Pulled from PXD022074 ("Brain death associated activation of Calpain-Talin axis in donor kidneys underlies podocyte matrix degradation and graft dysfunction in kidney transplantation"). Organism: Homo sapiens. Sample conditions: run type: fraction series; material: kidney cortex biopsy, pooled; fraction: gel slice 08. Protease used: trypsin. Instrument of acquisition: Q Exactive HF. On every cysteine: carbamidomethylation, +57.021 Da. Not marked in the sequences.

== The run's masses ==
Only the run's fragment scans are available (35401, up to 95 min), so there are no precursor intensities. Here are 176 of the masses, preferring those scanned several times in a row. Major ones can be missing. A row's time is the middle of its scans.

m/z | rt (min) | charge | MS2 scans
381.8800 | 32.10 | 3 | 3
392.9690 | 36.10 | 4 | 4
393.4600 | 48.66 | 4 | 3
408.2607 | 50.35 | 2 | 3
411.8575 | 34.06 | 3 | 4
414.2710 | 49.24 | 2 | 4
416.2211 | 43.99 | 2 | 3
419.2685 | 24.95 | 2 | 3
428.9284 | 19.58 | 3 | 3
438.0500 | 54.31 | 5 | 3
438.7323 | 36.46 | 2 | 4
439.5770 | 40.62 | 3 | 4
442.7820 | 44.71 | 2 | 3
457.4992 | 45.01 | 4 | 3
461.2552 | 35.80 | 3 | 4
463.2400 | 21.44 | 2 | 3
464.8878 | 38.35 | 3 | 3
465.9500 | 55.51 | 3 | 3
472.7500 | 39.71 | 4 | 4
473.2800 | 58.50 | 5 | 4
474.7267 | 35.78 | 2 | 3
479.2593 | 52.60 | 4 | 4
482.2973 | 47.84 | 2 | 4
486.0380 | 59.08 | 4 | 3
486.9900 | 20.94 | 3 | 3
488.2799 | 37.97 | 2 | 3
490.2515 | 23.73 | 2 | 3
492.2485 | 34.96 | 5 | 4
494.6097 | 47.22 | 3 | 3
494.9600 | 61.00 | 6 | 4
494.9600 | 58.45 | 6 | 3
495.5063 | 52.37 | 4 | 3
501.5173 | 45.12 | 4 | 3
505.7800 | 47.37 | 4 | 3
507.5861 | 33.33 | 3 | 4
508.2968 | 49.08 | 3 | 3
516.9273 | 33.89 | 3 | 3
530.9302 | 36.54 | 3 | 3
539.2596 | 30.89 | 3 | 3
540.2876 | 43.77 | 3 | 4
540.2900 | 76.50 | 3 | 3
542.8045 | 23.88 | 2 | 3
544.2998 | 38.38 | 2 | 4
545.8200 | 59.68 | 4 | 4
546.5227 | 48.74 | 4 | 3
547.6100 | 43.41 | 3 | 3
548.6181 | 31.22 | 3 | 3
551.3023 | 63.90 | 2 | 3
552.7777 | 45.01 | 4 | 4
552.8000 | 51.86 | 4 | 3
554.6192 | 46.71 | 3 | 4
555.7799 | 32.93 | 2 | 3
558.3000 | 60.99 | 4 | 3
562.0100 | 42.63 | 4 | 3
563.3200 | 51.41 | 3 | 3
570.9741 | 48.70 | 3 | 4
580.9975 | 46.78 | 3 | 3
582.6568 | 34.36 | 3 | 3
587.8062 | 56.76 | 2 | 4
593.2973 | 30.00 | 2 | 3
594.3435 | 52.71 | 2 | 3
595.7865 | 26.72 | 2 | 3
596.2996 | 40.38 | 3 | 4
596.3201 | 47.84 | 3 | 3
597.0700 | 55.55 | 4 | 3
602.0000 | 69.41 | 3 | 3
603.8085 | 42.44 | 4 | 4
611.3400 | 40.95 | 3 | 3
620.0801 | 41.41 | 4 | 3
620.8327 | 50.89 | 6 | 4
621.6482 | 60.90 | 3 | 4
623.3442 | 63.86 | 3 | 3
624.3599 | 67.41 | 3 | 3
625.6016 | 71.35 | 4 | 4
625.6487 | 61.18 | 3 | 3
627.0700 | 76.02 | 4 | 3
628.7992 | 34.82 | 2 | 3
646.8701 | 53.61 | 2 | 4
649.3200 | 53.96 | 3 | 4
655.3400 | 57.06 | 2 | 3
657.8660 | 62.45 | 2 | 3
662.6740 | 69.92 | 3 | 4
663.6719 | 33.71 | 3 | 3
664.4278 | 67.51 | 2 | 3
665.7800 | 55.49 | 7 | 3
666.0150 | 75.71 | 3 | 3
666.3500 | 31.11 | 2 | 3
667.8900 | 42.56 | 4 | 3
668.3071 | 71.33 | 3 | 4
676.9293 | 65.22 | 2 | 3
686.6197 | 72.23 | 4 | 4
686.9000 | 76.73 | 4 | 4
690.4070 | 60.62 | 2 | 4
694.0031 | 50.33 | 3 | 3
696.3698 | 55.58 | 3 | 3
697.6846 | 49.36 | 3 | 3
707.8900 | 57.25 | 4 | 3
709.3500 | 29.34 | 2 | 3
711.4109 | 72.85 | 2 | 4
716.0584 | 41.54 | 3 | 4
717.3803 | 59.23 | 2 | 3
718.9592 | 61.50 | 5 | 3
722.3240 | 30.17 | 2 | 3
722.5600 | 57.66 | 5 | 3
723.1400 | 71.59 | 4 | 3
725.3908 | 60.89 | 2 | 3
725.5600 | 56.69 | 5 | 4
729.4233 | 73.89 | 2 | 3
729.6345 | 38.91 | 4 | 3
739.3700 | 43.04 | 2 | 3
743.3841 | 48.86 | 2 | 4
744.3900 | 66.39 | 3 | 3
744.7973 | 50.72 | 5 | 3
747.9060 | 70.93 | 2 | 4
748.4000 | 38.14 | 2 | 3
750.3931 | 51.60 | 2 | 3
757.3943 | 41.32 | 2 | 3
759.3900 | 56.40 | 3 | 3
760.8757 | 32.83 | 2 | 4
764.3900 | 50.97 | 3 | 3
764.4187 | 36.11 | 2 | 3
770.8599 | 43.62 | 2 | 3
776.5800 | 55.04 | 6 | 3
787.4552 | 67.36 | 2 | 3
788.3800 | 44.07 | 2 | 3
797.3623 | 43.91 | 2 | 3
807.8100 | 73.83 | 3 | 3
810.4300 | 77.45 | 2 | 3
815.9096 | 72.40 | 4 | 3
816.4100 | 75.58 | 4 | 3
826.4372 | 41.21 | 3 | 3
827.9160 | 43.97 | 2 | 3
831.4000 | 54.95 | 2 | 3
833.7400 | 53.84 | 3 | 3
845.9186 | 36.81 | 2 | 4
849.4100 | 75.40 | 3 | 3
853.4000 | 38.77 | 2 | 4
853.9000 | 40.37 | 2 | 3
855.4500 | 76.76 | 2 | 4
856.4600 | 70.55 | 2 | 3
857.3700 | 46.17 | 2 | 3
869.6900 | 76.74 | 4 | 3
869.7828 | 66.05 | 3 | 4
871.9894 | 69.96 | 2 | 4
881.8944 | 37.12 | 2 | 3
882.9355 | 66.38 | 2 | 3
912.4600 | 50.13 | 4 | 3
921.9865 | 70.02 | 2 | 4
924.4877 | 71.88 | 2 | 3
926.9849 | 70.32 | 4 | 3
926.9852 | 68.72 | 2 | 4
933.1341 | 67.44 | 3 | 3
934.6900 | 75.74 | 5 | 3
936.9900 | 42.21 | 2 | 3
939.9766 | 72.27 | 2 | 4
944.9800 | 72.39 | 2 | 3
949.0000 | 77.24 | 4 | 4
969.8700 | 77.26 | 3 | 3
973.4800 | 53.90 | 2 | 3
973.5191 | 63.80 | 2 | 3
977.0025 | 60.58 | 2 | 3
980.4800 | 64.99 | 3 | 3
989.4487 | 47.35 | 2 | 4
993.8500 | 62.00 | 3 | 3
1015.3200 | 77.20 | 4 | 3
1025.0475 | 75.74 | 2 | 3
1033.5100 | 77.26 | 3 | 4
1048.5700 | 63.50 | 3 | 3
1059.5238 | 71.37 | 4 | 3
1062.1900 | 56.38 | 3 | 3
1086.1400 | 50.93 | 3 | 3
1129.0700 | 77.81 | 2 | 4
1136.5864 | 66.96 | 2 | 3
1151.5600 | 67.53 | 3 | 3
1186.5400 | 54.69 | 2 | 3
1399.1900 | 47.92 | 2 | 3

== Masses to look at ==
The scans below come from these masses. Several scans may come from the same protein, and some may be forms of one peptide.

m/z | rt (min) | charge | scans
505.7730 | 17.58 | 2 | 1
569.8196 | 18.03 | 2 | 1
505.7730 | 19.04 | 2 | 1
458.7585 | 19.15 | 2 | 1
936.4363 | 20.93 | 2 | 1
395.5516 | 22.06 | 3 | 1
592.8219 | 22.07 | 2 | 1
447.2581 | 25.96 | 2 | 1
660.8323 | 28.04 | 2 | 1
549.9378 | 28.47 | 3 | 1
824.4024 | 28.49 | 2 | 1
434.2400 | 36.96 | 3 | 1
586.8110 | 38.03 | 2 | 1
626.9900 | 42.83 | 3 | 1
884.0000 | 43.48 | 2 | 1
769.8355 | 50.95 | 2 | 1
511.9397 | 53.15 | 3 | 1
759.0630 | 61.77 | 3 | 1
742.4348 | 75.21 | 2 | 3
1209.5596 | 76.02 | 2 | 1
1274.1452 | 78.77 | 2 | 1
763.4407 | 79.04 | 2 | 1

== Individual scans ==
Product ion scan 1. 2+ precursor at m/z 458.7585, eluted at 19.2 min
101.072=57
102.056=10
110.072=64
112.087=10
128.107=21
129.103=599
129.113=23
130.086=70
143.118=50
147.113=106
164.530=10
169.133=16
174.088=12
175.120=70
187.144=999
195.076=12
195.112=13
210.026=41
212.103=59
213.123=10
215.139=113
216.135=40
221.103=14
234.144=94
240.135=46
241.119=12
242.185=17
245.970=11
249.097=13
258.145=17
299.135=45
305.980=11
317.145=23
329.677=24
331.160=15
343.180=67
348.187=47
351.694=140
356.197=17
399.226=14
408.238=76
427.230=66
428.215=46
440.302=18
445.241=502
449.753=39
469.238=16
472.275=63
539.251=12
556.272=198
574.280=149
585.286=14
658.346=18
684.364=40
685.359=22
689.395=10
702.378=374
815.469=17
Peak assignments:
147.113: y1
234.144: y2
348.187: y3
445.241: y4
574.280: y5
702.378: y6
351.694: y6++
815.469: y7
408.238: y7++
215.139: b2
472.275: b4
129.103: y1-H2O
130.086: y1-NH3
216.135: y2-H2O
331.160: y3-NH3
427.230: y4-H2O
428.215: y4-NH3
556.272: y5-H2O
684.364: y6-H2O
685.359: y6-NH3
343.180: y6-NH3++
399.226: y7-H2O++
187.144: a2
449.753: p-H2O++
212.103: internal PN
240.135: internal KE-H2O
242.185: internal LK
258.145: internal KE
299.135: internal PNS
469.238: internal KEPN
102.056: imm E
Likeliest peptide: TLKEPNSK
Probability: 99%
From: Band 4.1-like protein 1 (EPB41L1, Q9H4G0)

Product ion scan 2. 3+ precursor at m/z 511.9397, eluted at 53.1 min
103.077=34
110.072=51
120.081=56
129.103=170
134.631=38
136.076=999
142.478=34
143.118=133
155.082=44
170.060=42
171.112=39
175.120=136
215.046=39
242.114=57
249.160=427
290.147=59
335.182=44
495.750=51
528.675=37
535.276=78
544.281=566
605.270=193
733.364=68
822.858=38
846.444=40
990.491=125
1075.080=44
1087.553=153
Peak assignments:
175.120: y1
290.147: y2
605.270: y4
733.364: y5
846.444: y6
990.491: y8
495.750: y8++
1087.553: y9
544.281: y9++
535.276: y9-H2O++
249.160: a2
143.118: internal LG-CO
155.082: internal PG
171.112: internal LG
242.114: internal PGS
136.076: imm Y
Likeliest peptide: YLGLPGSLKWEDR
Probability: 99%
From: Mannosyl-oligosaccharide glucosidase (MOGS, Q13724)

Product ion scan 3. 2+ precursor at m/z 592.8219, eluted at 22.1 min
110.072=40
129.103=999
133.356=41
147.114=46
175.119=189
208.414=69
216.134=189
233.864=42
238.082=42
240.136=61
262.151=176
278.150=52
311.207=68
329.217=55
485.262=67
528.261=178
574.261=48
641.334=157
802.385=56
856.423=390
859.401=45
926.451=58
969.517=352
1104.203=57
Peak assignments:
175.119: y1
262.151: y2
528.261: y4
641.334: y5
856.423: y7
969.517: y8
485.262: y8++
216.134: b2
329.217: b3
311.207: b3-H2O
110.072: imm H
Likeliest peptide: SKLSQLHESR
Probability: 99%
From: Epidermal growth factor receptor substrate 15-like 1 (EPS15L1, Q9UBC2)

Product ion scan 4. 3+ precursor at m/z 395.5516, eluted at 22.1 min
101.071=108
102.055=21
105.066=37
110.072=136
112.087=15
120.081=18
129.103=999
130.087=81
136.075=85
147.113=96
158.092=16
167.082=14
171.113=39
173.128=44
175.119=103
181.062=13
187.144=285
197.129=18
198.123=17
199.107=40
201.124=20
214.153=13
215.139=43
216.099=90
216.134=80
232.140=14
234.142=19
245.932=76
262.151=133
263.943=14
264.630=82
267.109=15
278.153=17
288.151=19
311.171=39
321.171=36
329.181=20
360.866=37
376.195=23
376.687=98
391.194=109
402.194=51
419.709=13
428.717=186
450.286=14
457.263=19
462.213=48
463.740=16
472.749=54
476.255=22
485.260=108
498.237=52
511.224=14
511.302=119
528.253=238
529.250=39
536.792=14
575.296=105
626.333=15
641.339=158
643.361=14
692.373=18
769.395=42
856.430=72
Same neutral mass as scan 3, at another charge and at about the same time. Recurring here: that scan's b2, y1, y2, y4, y5, y7 and y8++.
Peak assignments:
175.119: y1
262.151: y2
391.194: y3
528.253: y4
264.630: y4++
641.339: y5
321.171: y5++
769.395: y6
856.430: y7
428.717: y7++
485.260: y8++
216.134: b2
158.092: y1-NH3
511.224: y4-NH3
376.195: y6-H2O++
376.687: y6-NH3++
419.709: y7-H2O++
476.255: y8-H2O++
198.123: b2-H2O
199.107: b2-NH3
311.171: internal LSQ-H2O
329.181: internal LSQ
101.071: imm Q
102.055: imm E
110.072: imm H
112.087: imm R-NH3
Likeliest peptide: SKLSQLHESR
Probability: 99%
From: Epidermal growth factor receptor substrate 15-like 1 (EPS15L1, Q9UBC2)

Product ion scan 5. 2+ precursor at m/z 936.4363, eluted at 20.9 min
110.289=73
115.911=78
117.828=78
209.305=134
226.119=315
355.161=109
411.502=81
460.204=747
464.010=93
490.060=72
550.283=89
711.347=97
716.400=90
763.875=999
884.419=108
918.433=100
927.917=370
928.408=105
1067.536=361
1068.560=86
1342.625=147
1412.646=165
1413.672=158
Peak assignments:
460.204: y4
716.400: y6
763.875: y13++
1412.646: b12
550.283: y9-NH3++
927.917: p-NH3++
226.119: internal PQ
355.161: internal PQE
Likeliest peptide: ETDPSPEERDKKPQES
Probability: 60%
From: Band 4.1-like protein 1 (EPB41L1, Q9H4G0), if the peptide is right

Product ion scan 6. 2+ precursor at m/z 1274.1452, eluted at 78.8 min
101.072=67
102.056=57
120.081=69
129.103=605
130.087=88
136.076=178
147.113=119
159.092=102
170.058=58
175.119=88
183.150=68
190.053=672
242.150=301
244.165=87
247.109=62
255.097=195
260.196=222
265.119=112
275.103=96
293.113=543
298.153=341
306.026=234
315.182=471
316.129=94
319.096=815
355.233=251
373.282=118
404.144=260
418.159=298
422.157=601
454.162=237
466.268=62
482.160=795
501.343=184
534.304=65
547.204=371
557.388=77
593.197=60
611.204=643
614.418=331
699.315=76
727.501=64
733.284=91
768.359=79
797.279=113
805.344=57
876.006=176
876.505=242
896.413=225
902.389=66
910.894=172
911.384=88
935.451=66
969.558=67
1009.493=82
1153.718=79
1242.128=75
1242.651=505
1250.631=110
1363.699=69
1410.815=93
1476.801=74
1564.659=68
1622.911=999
Peak assignments:
147.113: y1
260.196: y2
373.282: y3
501.343: y4
614.418: y5
727.501: y6
1153.718: y10
1410.815: y12
1622.911: y14
876.006: y15++
190.053: b1
319.096: b2
482.160: b3
611.204: b4
797.279: b5
1564.659: b12
910.894: b14++
129.103: y1-H2O
130.087: y1-NH3
255.097: b2-CH4SO
418.159: b3-CH4SO
547.204: b4-CH4SO
593.197: b4-H2O
733.284: b5-CH4SO
902.389: b14-NH3++
454.162: a3
242.150: internal LQ
265.119: internal EY-CO
275.103: internal EY-H2O
293.113: internal EY
315.182: internal WK
316.129: internal EW
355.233: internal QIL
404.144: internal EYE-H2O
422.157: internal EYE
101.072: imm Q
102.056: imm E
136.076: imm Y
159.092: imm W
876.505: y15++ isotope
Likeliest peptide: (ac)-M(ox)EYEWKPDEQGLQQILQLLK
Probability: 90%
From: Transportin-1 (TNPO1, Q92973)

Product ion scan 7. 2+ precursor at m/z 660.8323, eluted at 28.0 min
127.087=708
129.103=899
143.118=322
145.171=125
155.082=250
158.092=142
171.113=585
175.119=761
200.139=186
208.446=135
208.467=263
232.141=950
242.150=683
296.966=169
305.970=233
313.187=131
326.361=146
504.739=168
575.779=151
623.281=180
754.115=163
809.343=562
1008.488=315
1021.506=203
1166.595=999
Peak assignments: nothing assigned
Likeliest peptide: not identified

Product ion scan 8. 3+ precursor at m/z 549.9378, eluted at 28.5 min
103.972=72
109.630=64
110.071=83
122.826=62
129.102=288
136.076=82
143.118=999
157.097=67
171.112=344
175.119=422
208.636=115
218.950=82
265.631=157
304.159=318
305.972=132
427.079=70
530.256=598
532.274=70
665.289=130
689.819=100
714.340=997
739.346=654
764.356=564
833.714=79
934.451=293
Peak assignments:
175.119: y1
304.159: y2
530.256: y4
265.631: y4++
714.340: y6
689.819: y11++
739.346: y12++
171.112: b2
934.451: b8
143.118: a2
136.076: imm Y
Likeliest peptide: AVVYRETDPSPEER
Probability: 90%
From: Band 4.1-like protein 1 (EPB41L1, Q9H4G0)

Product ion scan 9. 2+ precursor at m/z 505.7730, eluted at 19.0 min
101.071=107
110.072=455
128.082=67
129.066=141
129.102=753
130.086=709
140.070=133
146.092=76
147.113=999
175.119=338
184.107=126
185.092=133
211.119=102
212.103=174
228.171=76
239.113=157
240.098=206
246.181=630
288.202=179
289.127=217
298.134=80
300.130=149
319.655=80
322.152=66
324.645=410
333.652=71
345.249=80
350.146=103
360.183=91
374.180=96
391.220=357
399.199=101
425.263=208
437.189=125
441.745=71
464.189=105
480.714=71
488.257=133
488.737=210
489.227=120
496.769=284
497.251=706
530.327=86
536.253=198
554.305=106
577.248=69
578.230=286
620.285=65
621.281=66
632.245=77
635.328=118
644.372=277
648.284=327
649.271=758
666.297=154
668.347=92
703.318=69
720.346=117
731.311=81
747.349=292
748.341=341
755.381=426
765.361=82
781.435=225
Peak assignments:
147.113: y1
246.181: y2
345.249: y3
530.327: y5
644.372: y6
781.435: y7
391.220: y7++
441.745: y8++
298.134: b5++
666.297: b6
333.652: b6++
765.361: b7
129.102: y1-H2O
130.086: y1-NH3
228.171: y2-H2O
212.103: b2-H2O
350.146: b3-NH3
464.189: b4-NH3
577.248: b5-H2O
578.230: b5-NH3
289.127: b5-H2O++
648.284: b6-H2O
649.271: b6-NH3
324.645: b6-H2O++
747.349: b7-H2O
748.341: b7-NH3
374.180: b7-H2O++
101.071: a1
496.769: p-H2O++
211.119: internal TH-CO
239.113: internal TH
300.130: internal NNA
399.199: internal NNAV
437.189: internal HNNA
110.072: imm H
Likeliest peptide: QTHNNAVVK
Probability: 99%
From: Hexokinase-1 (HK1, P19367)
Probably co-isolated: QQSNEHLR (2+, m/z 506.25): y1 175.119, y2 288.202, y3 425.263, y4 554.305, y5 668.347, y6 755.381

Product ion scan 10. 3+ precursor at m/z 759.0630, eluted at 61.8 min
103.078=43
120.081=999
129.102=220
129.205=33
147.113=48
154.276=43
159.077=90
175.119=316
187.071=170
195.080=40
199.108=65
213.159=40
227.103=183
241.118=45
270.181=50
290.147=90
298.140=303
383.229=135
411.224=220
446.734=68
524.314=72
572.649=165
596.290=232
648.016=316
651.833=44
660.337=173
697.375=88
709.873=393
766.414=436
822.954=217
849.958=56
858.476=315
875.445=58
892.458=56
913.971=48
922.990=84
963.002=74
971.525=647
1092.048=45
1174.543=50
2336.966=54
Peak assignments:
175.119: y1
290.147: y2
892.458: y7
446.734: y7++
596.290: y10++
660.337: y11++
709.873: y12++
766.414: y13++
822.954: y14++
858.476: y15++
922.990: y16++
971.525: y17++
648.016: y17+++
187.071: b2
875.445: y7-NH3
1174.543: y10-NH3
651.833: y11-NH3++
849.958: y15-NH3++
963.002: y17-NH3++
159.077: a2
199.108: internal PE-CO
213.159: internal IV
227.103: internal PE
298.140: internal PEA
411.224: internal PEAI
120.081: imm F
Likeliest peptide: DAFPEAIIVKPSDIFGREDR
Probability: 99%
From: NADH dehydrogenase [ubiquinone] 1 alpha subcomplex subunit 9, mitochondrial (NDUFA9, Q16795)

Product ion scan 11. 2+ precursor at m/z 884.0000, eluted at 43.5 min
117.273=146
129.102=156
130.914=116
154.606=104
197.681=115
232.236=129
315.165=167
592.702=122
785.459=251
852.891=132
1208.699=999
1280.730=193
Peak assignments:
785.459: y7
1208.699: y11
315.165: b3
129.102: y1-H2O
Likeliest peptide: NSLTAAPVNLPGTNLRK via the M+1 peak
Probability: 60%
From: Leucine-rich repeat transmembrane protein FLRT3 (FLRT3, Q9NZU0), if the peptide is right

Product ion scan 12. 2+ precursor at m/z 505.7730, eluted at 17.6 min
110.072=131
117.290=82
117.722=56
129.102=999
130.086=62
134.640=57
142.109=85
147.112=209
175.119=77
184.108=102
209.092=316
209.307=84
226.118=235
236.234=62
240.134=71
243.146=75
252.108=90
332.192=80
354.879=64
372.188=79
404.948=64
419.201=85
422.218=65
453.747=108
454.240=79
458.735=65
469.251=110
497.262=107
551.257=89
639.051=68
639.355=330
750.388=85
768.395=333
Peak assignments:
147.112: y1
332.192: y3
469.251: y4
639.355: y6
768.395: y7
243.146: b2
372.188: b3
129.102: y1-H2O
130.086: y1-NH3
750.388: y7-H2O
226.118: b2-NH3
497.262: p-NH3++
110.072: imm H
Likeliest peptide: NKEGLHNAK
Probability: 99%
From: Hexokinase-1 (HK1, P19367)

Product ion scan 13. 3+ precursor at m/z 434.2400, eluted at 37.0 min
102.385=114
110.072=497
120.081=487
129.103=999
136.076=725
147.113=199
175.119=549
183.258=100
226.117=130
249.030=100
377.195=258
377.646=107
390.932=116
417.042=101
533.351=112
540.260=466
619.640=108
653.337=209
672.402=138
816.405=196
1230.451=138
Peak assignments:
175.119: y1
377.195: y3
540.260: y4
653.337: y5
816.405: y6
136.076: imm Y
Likeliest peptide: KIDKYLYAMR
Probability: 99%
From: Hexokinase-1 (HK1, P19367)

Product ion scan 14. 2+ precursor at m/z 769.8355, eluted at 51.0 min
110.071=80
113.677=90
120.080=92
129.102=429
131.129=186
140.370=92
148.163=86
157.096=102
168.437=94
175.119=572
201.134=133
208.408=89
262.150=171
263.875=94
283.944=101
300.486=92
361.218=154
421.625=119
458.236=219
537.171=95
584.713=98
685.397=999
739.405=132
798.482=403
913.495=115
Peak assignments: nothing assigned
Likeliest peptide: none found

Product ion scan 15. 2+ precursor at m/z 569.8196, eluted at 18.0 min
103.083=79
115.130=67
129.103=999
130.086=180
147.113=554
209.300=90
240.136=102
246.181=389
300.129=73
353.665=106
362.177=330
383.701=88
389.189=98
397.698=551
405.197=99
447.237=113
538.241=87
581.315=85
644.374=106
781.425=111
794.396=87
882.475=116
Compared with scan 9, this peptide measures about 128.09 Da heavier. Recurring here: scan 9's y1, y2, y6 and y7. Shifted by that mass, divided by the ion's charge: that scan's b5++ to 362.177 (b6++ here), b6 to 794.396 (b7 here), b6++ to 397.698 (b7++ here).
Peak assignments:
147.113: y1
246.181: y2
644.374: y6
781.425: y7
882.475: y8
362.177: b6++
794.396: b7
397.698: b7++
447.237: b8++
129.103: y1-H2O
130.086: y1-NH3
240.136: b2-NH3
353.665: b6-NH3++
389.189: b7-NH3++
300.129: internal NNA
Likeliest peptide: KQTHNNAVVK
Probability: 99%
From: Hexokinase-1 (HK1, P19367)

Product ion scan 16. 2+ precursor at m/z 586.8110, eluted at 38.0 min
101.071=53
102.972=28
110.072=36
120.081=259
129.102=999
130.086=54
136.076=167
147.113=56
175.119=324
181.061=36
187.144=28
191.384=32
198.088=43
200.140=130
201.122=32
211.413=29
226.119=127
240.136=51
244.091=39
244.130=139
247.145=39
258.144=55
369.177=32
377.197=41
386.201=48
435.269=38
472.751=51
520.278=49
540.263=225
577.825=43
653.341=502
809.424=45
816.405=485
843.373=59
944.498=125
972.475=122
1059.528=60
Compared with scan 13, this peptide measures about 128.09 Da lighter. Recurring here: that scan's y1, y3, y4, y5 and y6.
Peak assignments:
175.119: y1
377.197: y3
540.263: y4
653.341: y5
816.405: y6
944.498: y7
472.751: y7++
1059.528: y8
520.278: b4
201.122: a2
244.130: internal DK
136.076: imm Y
Likeliest peptide: IDKYLYAMR
Probability: 99%
From: Hexokinase-1 (HK1, P19367)

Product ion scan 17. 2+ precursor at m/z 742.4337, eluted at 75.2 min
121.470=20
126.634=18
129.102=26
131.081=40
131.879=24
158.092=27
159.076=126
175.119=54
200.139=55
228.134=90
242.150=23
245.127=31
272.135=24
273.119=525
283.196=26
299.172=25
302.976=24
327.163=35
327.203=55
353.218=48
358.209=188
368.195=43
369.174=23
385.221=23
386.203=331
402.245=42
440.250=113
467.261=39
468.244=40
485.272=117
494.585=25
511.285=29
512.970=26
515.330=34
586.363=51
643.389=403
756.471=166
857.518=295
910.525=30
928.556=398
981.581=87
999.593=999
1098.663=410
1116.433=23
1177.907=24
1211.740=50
Peak assignments:
175.119: y1
402.245: y3
515.330: y4
586.363: y5
643.389: y6
756.471: y7
857.518: y8
928.556: y9
999.593: y10
1098.663: y11
1211.740: y12
159.076: b2
273.119: b3
386.203: b4
485.272: b5
158.092: y1-NH3
272.135: y2-NH3
385.221: y3-NH3
981.581: y10-H2O
368.195: b4-H2O
369.174: b4-NH3
467.261: b5-H2O
468.244: b5-NH3
131.081: a2
245.127: a3
358.209: a4
200.139: internal NL-CO
228.134: internal NL
242.150: internal VAA
299.172: internal ANL
327.203: internal NLV
Likeliest peptide: SANLVAATLGAILNR
Probability: 99%
From: Hexokinase-1 (HK1, P19367)

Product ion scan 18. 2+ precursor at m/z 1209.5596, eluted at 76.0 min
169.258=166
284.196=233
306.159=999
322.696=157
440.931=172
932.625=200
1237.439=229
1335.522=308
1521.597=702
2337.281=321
Peak assignments:
306.159: y2
1335.522: y10
1521.597: y11
284.196: b3
Likeliest peptide: IGILDQSAVWVDEMNYYDMR
Probability: 60%
From: Exocyst complex component 2 (EXOC2, Q96KP1), if the peptide is right

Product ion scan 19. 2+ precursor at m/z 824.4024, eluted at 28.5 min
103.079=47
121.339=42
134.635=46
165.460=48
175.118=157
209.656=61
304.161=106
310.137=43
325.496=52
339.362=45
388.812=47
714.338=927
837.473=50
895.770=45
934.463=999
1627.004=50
Same neutral mass as scan 8, in a different charge state and at about the same time. Shared peaks include that scan's b8, y1, y2 and y6.
Peak assignments:
175.118: y1
304.161: y2
714.338: y6
934.463: b8
Likeliest peptide: AVVYRETDPSPEER
Probability: 60%
From: Band 4.1-like protein 1 (EPB41L1, Q9H4G0), if the peptide is right

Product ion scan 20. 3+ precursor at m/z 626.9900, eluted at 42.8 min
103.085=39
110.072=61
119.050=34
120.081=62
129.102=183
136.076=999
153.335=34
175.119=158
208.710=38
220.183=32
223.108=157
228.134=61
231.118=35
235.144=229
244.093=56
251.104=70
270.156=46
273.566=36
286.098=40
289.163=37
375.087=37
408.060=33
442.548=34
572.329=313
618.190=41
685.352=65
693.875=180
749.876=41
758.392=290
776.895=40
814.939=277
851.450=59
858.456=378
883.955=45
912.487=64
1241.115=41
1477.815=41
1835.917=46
Peak assignments:
175.119: y1
572.329: y9++
693.875: y11++
758.392: y12++
814.939: y13++
858.456: y14++
251.104: b2
223.108: a2
244.093: internal QD
136.076: imm Y
Likeliest peptide: YSLEQDIREKEEAIR
Probability: 90%
From: Epidermal growth factor receptor substrate 15-like 1 (EPS15L1, Q9UBC2)

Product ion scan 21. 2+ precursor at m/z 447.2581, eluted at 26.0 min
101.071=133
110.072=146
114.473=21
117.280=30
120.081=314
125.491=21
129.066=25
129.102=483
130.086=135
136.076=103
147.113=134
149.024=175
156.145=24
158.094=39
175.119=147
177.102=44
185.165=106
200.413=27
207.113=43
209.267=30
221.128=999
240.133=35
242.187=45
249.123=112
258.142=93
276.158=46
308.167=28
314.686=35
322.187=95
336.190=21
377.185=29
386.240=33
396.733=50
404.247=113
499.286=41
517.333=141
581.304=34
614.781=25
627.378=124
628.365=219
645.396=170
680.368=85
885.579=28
Peak assignments:
147.113: y1
276.158: y2
404.247: y3
517.333: y4
645.396: y5
396.733: y6++
249.123: b2
377.185: b3
129.102: y1-H2O
130.086: y1-NH3
258.142: y2-H2O
386.240: y3-H2O
627.378: y5-H2O
628.365: y5-NH3
314.686: y5-NH3++
221.128: a2
242.187: internal LK
499.286: internal QLKE
101.071: imm Q
120.081: imm F
Likeliest peptide: TFQLKEK
Probability: 99%
From: Mannosyl-oligosaccharide glucosidase (MOGS, Q13724)

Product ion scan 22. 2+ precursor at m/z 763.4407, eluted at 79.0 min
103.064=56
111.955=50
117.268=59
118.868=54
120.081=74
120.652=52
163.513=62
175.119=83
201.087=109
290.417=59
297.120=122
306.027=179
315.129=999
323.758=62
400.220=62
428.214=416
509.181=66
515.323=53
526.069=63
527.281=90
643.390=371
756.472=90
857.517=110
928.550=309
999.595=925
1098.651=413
Compared with scan 17, this peptide measures about 42.01 Da heavier. Recurring here: scan 17's y1, y4, y6, y7, y8, y9, y10 and y11. Moved by the same mass: scan 17's b2 to 201.087, b3 to 315.129, b4 to 428.214, b5 to 527.281.
Peak assignments:
175.119: y1
515.323: y4
643.390: y6
756.472: y7
857.517: y8
928.550: y9
999.595: y10
1098.651: y11
201.087: b2
315.129: b3
428.214: b4
527.281: b5
297.120: b3-H2O
400.220: a4
Likeliest peptide: (ac)-SANLVAATLGAILNR
Probability: 85%
From: Hexokinase-1 (HK1, P19367)

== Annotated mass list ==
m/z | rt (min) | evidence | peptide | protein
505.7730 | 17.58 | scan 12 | NKEGLHNAK | HK1
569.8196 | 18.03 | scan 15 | KQTHNNAVVK | HK1
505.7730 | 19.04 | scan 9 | QTHNNAVVK | HK1
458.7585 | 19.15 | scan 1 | TLKEPNSK | EPB41L1
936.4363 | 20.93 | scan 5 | ETDPSPEERDKKPQES (uncertain) | EPB41L1, if the peptide is right
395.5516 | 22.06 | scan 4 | SKLSQLHESR | EPS15L1
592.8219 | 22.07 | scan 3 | SKLSQLHESR | EPS15L1
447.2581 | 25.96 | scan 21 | TFQLKEK | MOGS
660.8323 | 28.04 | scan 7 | unknown | -
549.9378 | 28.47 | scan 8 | AVVYRETDPSPEER | EPB41L1
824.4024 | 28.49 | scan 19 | AVVYRETDPSPEER (uncertain) | EPB41L1, if the peptide is right
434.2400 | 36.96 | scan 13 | KIDKYLYAMR | HK1
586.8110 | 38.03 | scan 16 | IDKYLYAMR | HK1
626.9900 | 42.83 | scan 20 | YSLEQDIREKEEAIR | EPS15L1
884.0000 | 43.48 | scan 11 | NSLTAAPVNLPGTNLRK via the M+1 peak (uncertain) | FLRT3, if the peptide is right
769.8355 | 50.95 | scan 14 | unknown | -
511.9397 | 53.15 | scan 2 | YLGLPGSLKWEDR | MOGS
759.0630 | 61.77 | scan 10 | DAFPEAIIVKPSDIFGREDR | NDUFA9
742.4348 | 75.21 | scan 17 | SANLVAATLGAILNR | HK1
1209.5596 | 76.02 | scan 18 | IGILDQSAVWVDEMNYYDMR (uncertain) | EXOC2, if the peptide is right
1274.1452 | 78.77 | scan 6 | (ac)-M(ox)EYEWKPDEQGLQQILQLLK | TNPO1
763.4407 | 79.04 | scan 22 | (ac)-SANLVAATLGAILNR | HK1

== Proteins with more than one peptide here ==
- Scans 1 and 8: 2 peptides of Band 4.1-like protein 1 (EPB41L1, Q9H4G0). These scans cover residues 517-524 and 861-874 of its 881 residues. Scans 5 and 19 may belong here too.
- Scans 2 and 21: 2 peptides of Mannosyl-oligosaccharide glucosidase (MOGS, Q13724). These scans cover residues 297-309 and 375-381 of its 837 residues.
- Scans 3, 4 and 20: 2 peptides of Epidermal growth factor receptor substrate 15-like 1 (EPS15L1, Q9UBC2). These scans cover residues 401-415 and 545-554 of its 864 residues.
- Scans 9, 12, 13, 15, 16, 17 and 22: 6 peptides of Hexokinase-1 (HK1, P19367). These scans cover residues 21-30, 345-353, 382-396 and 501-510 of its 917 residues.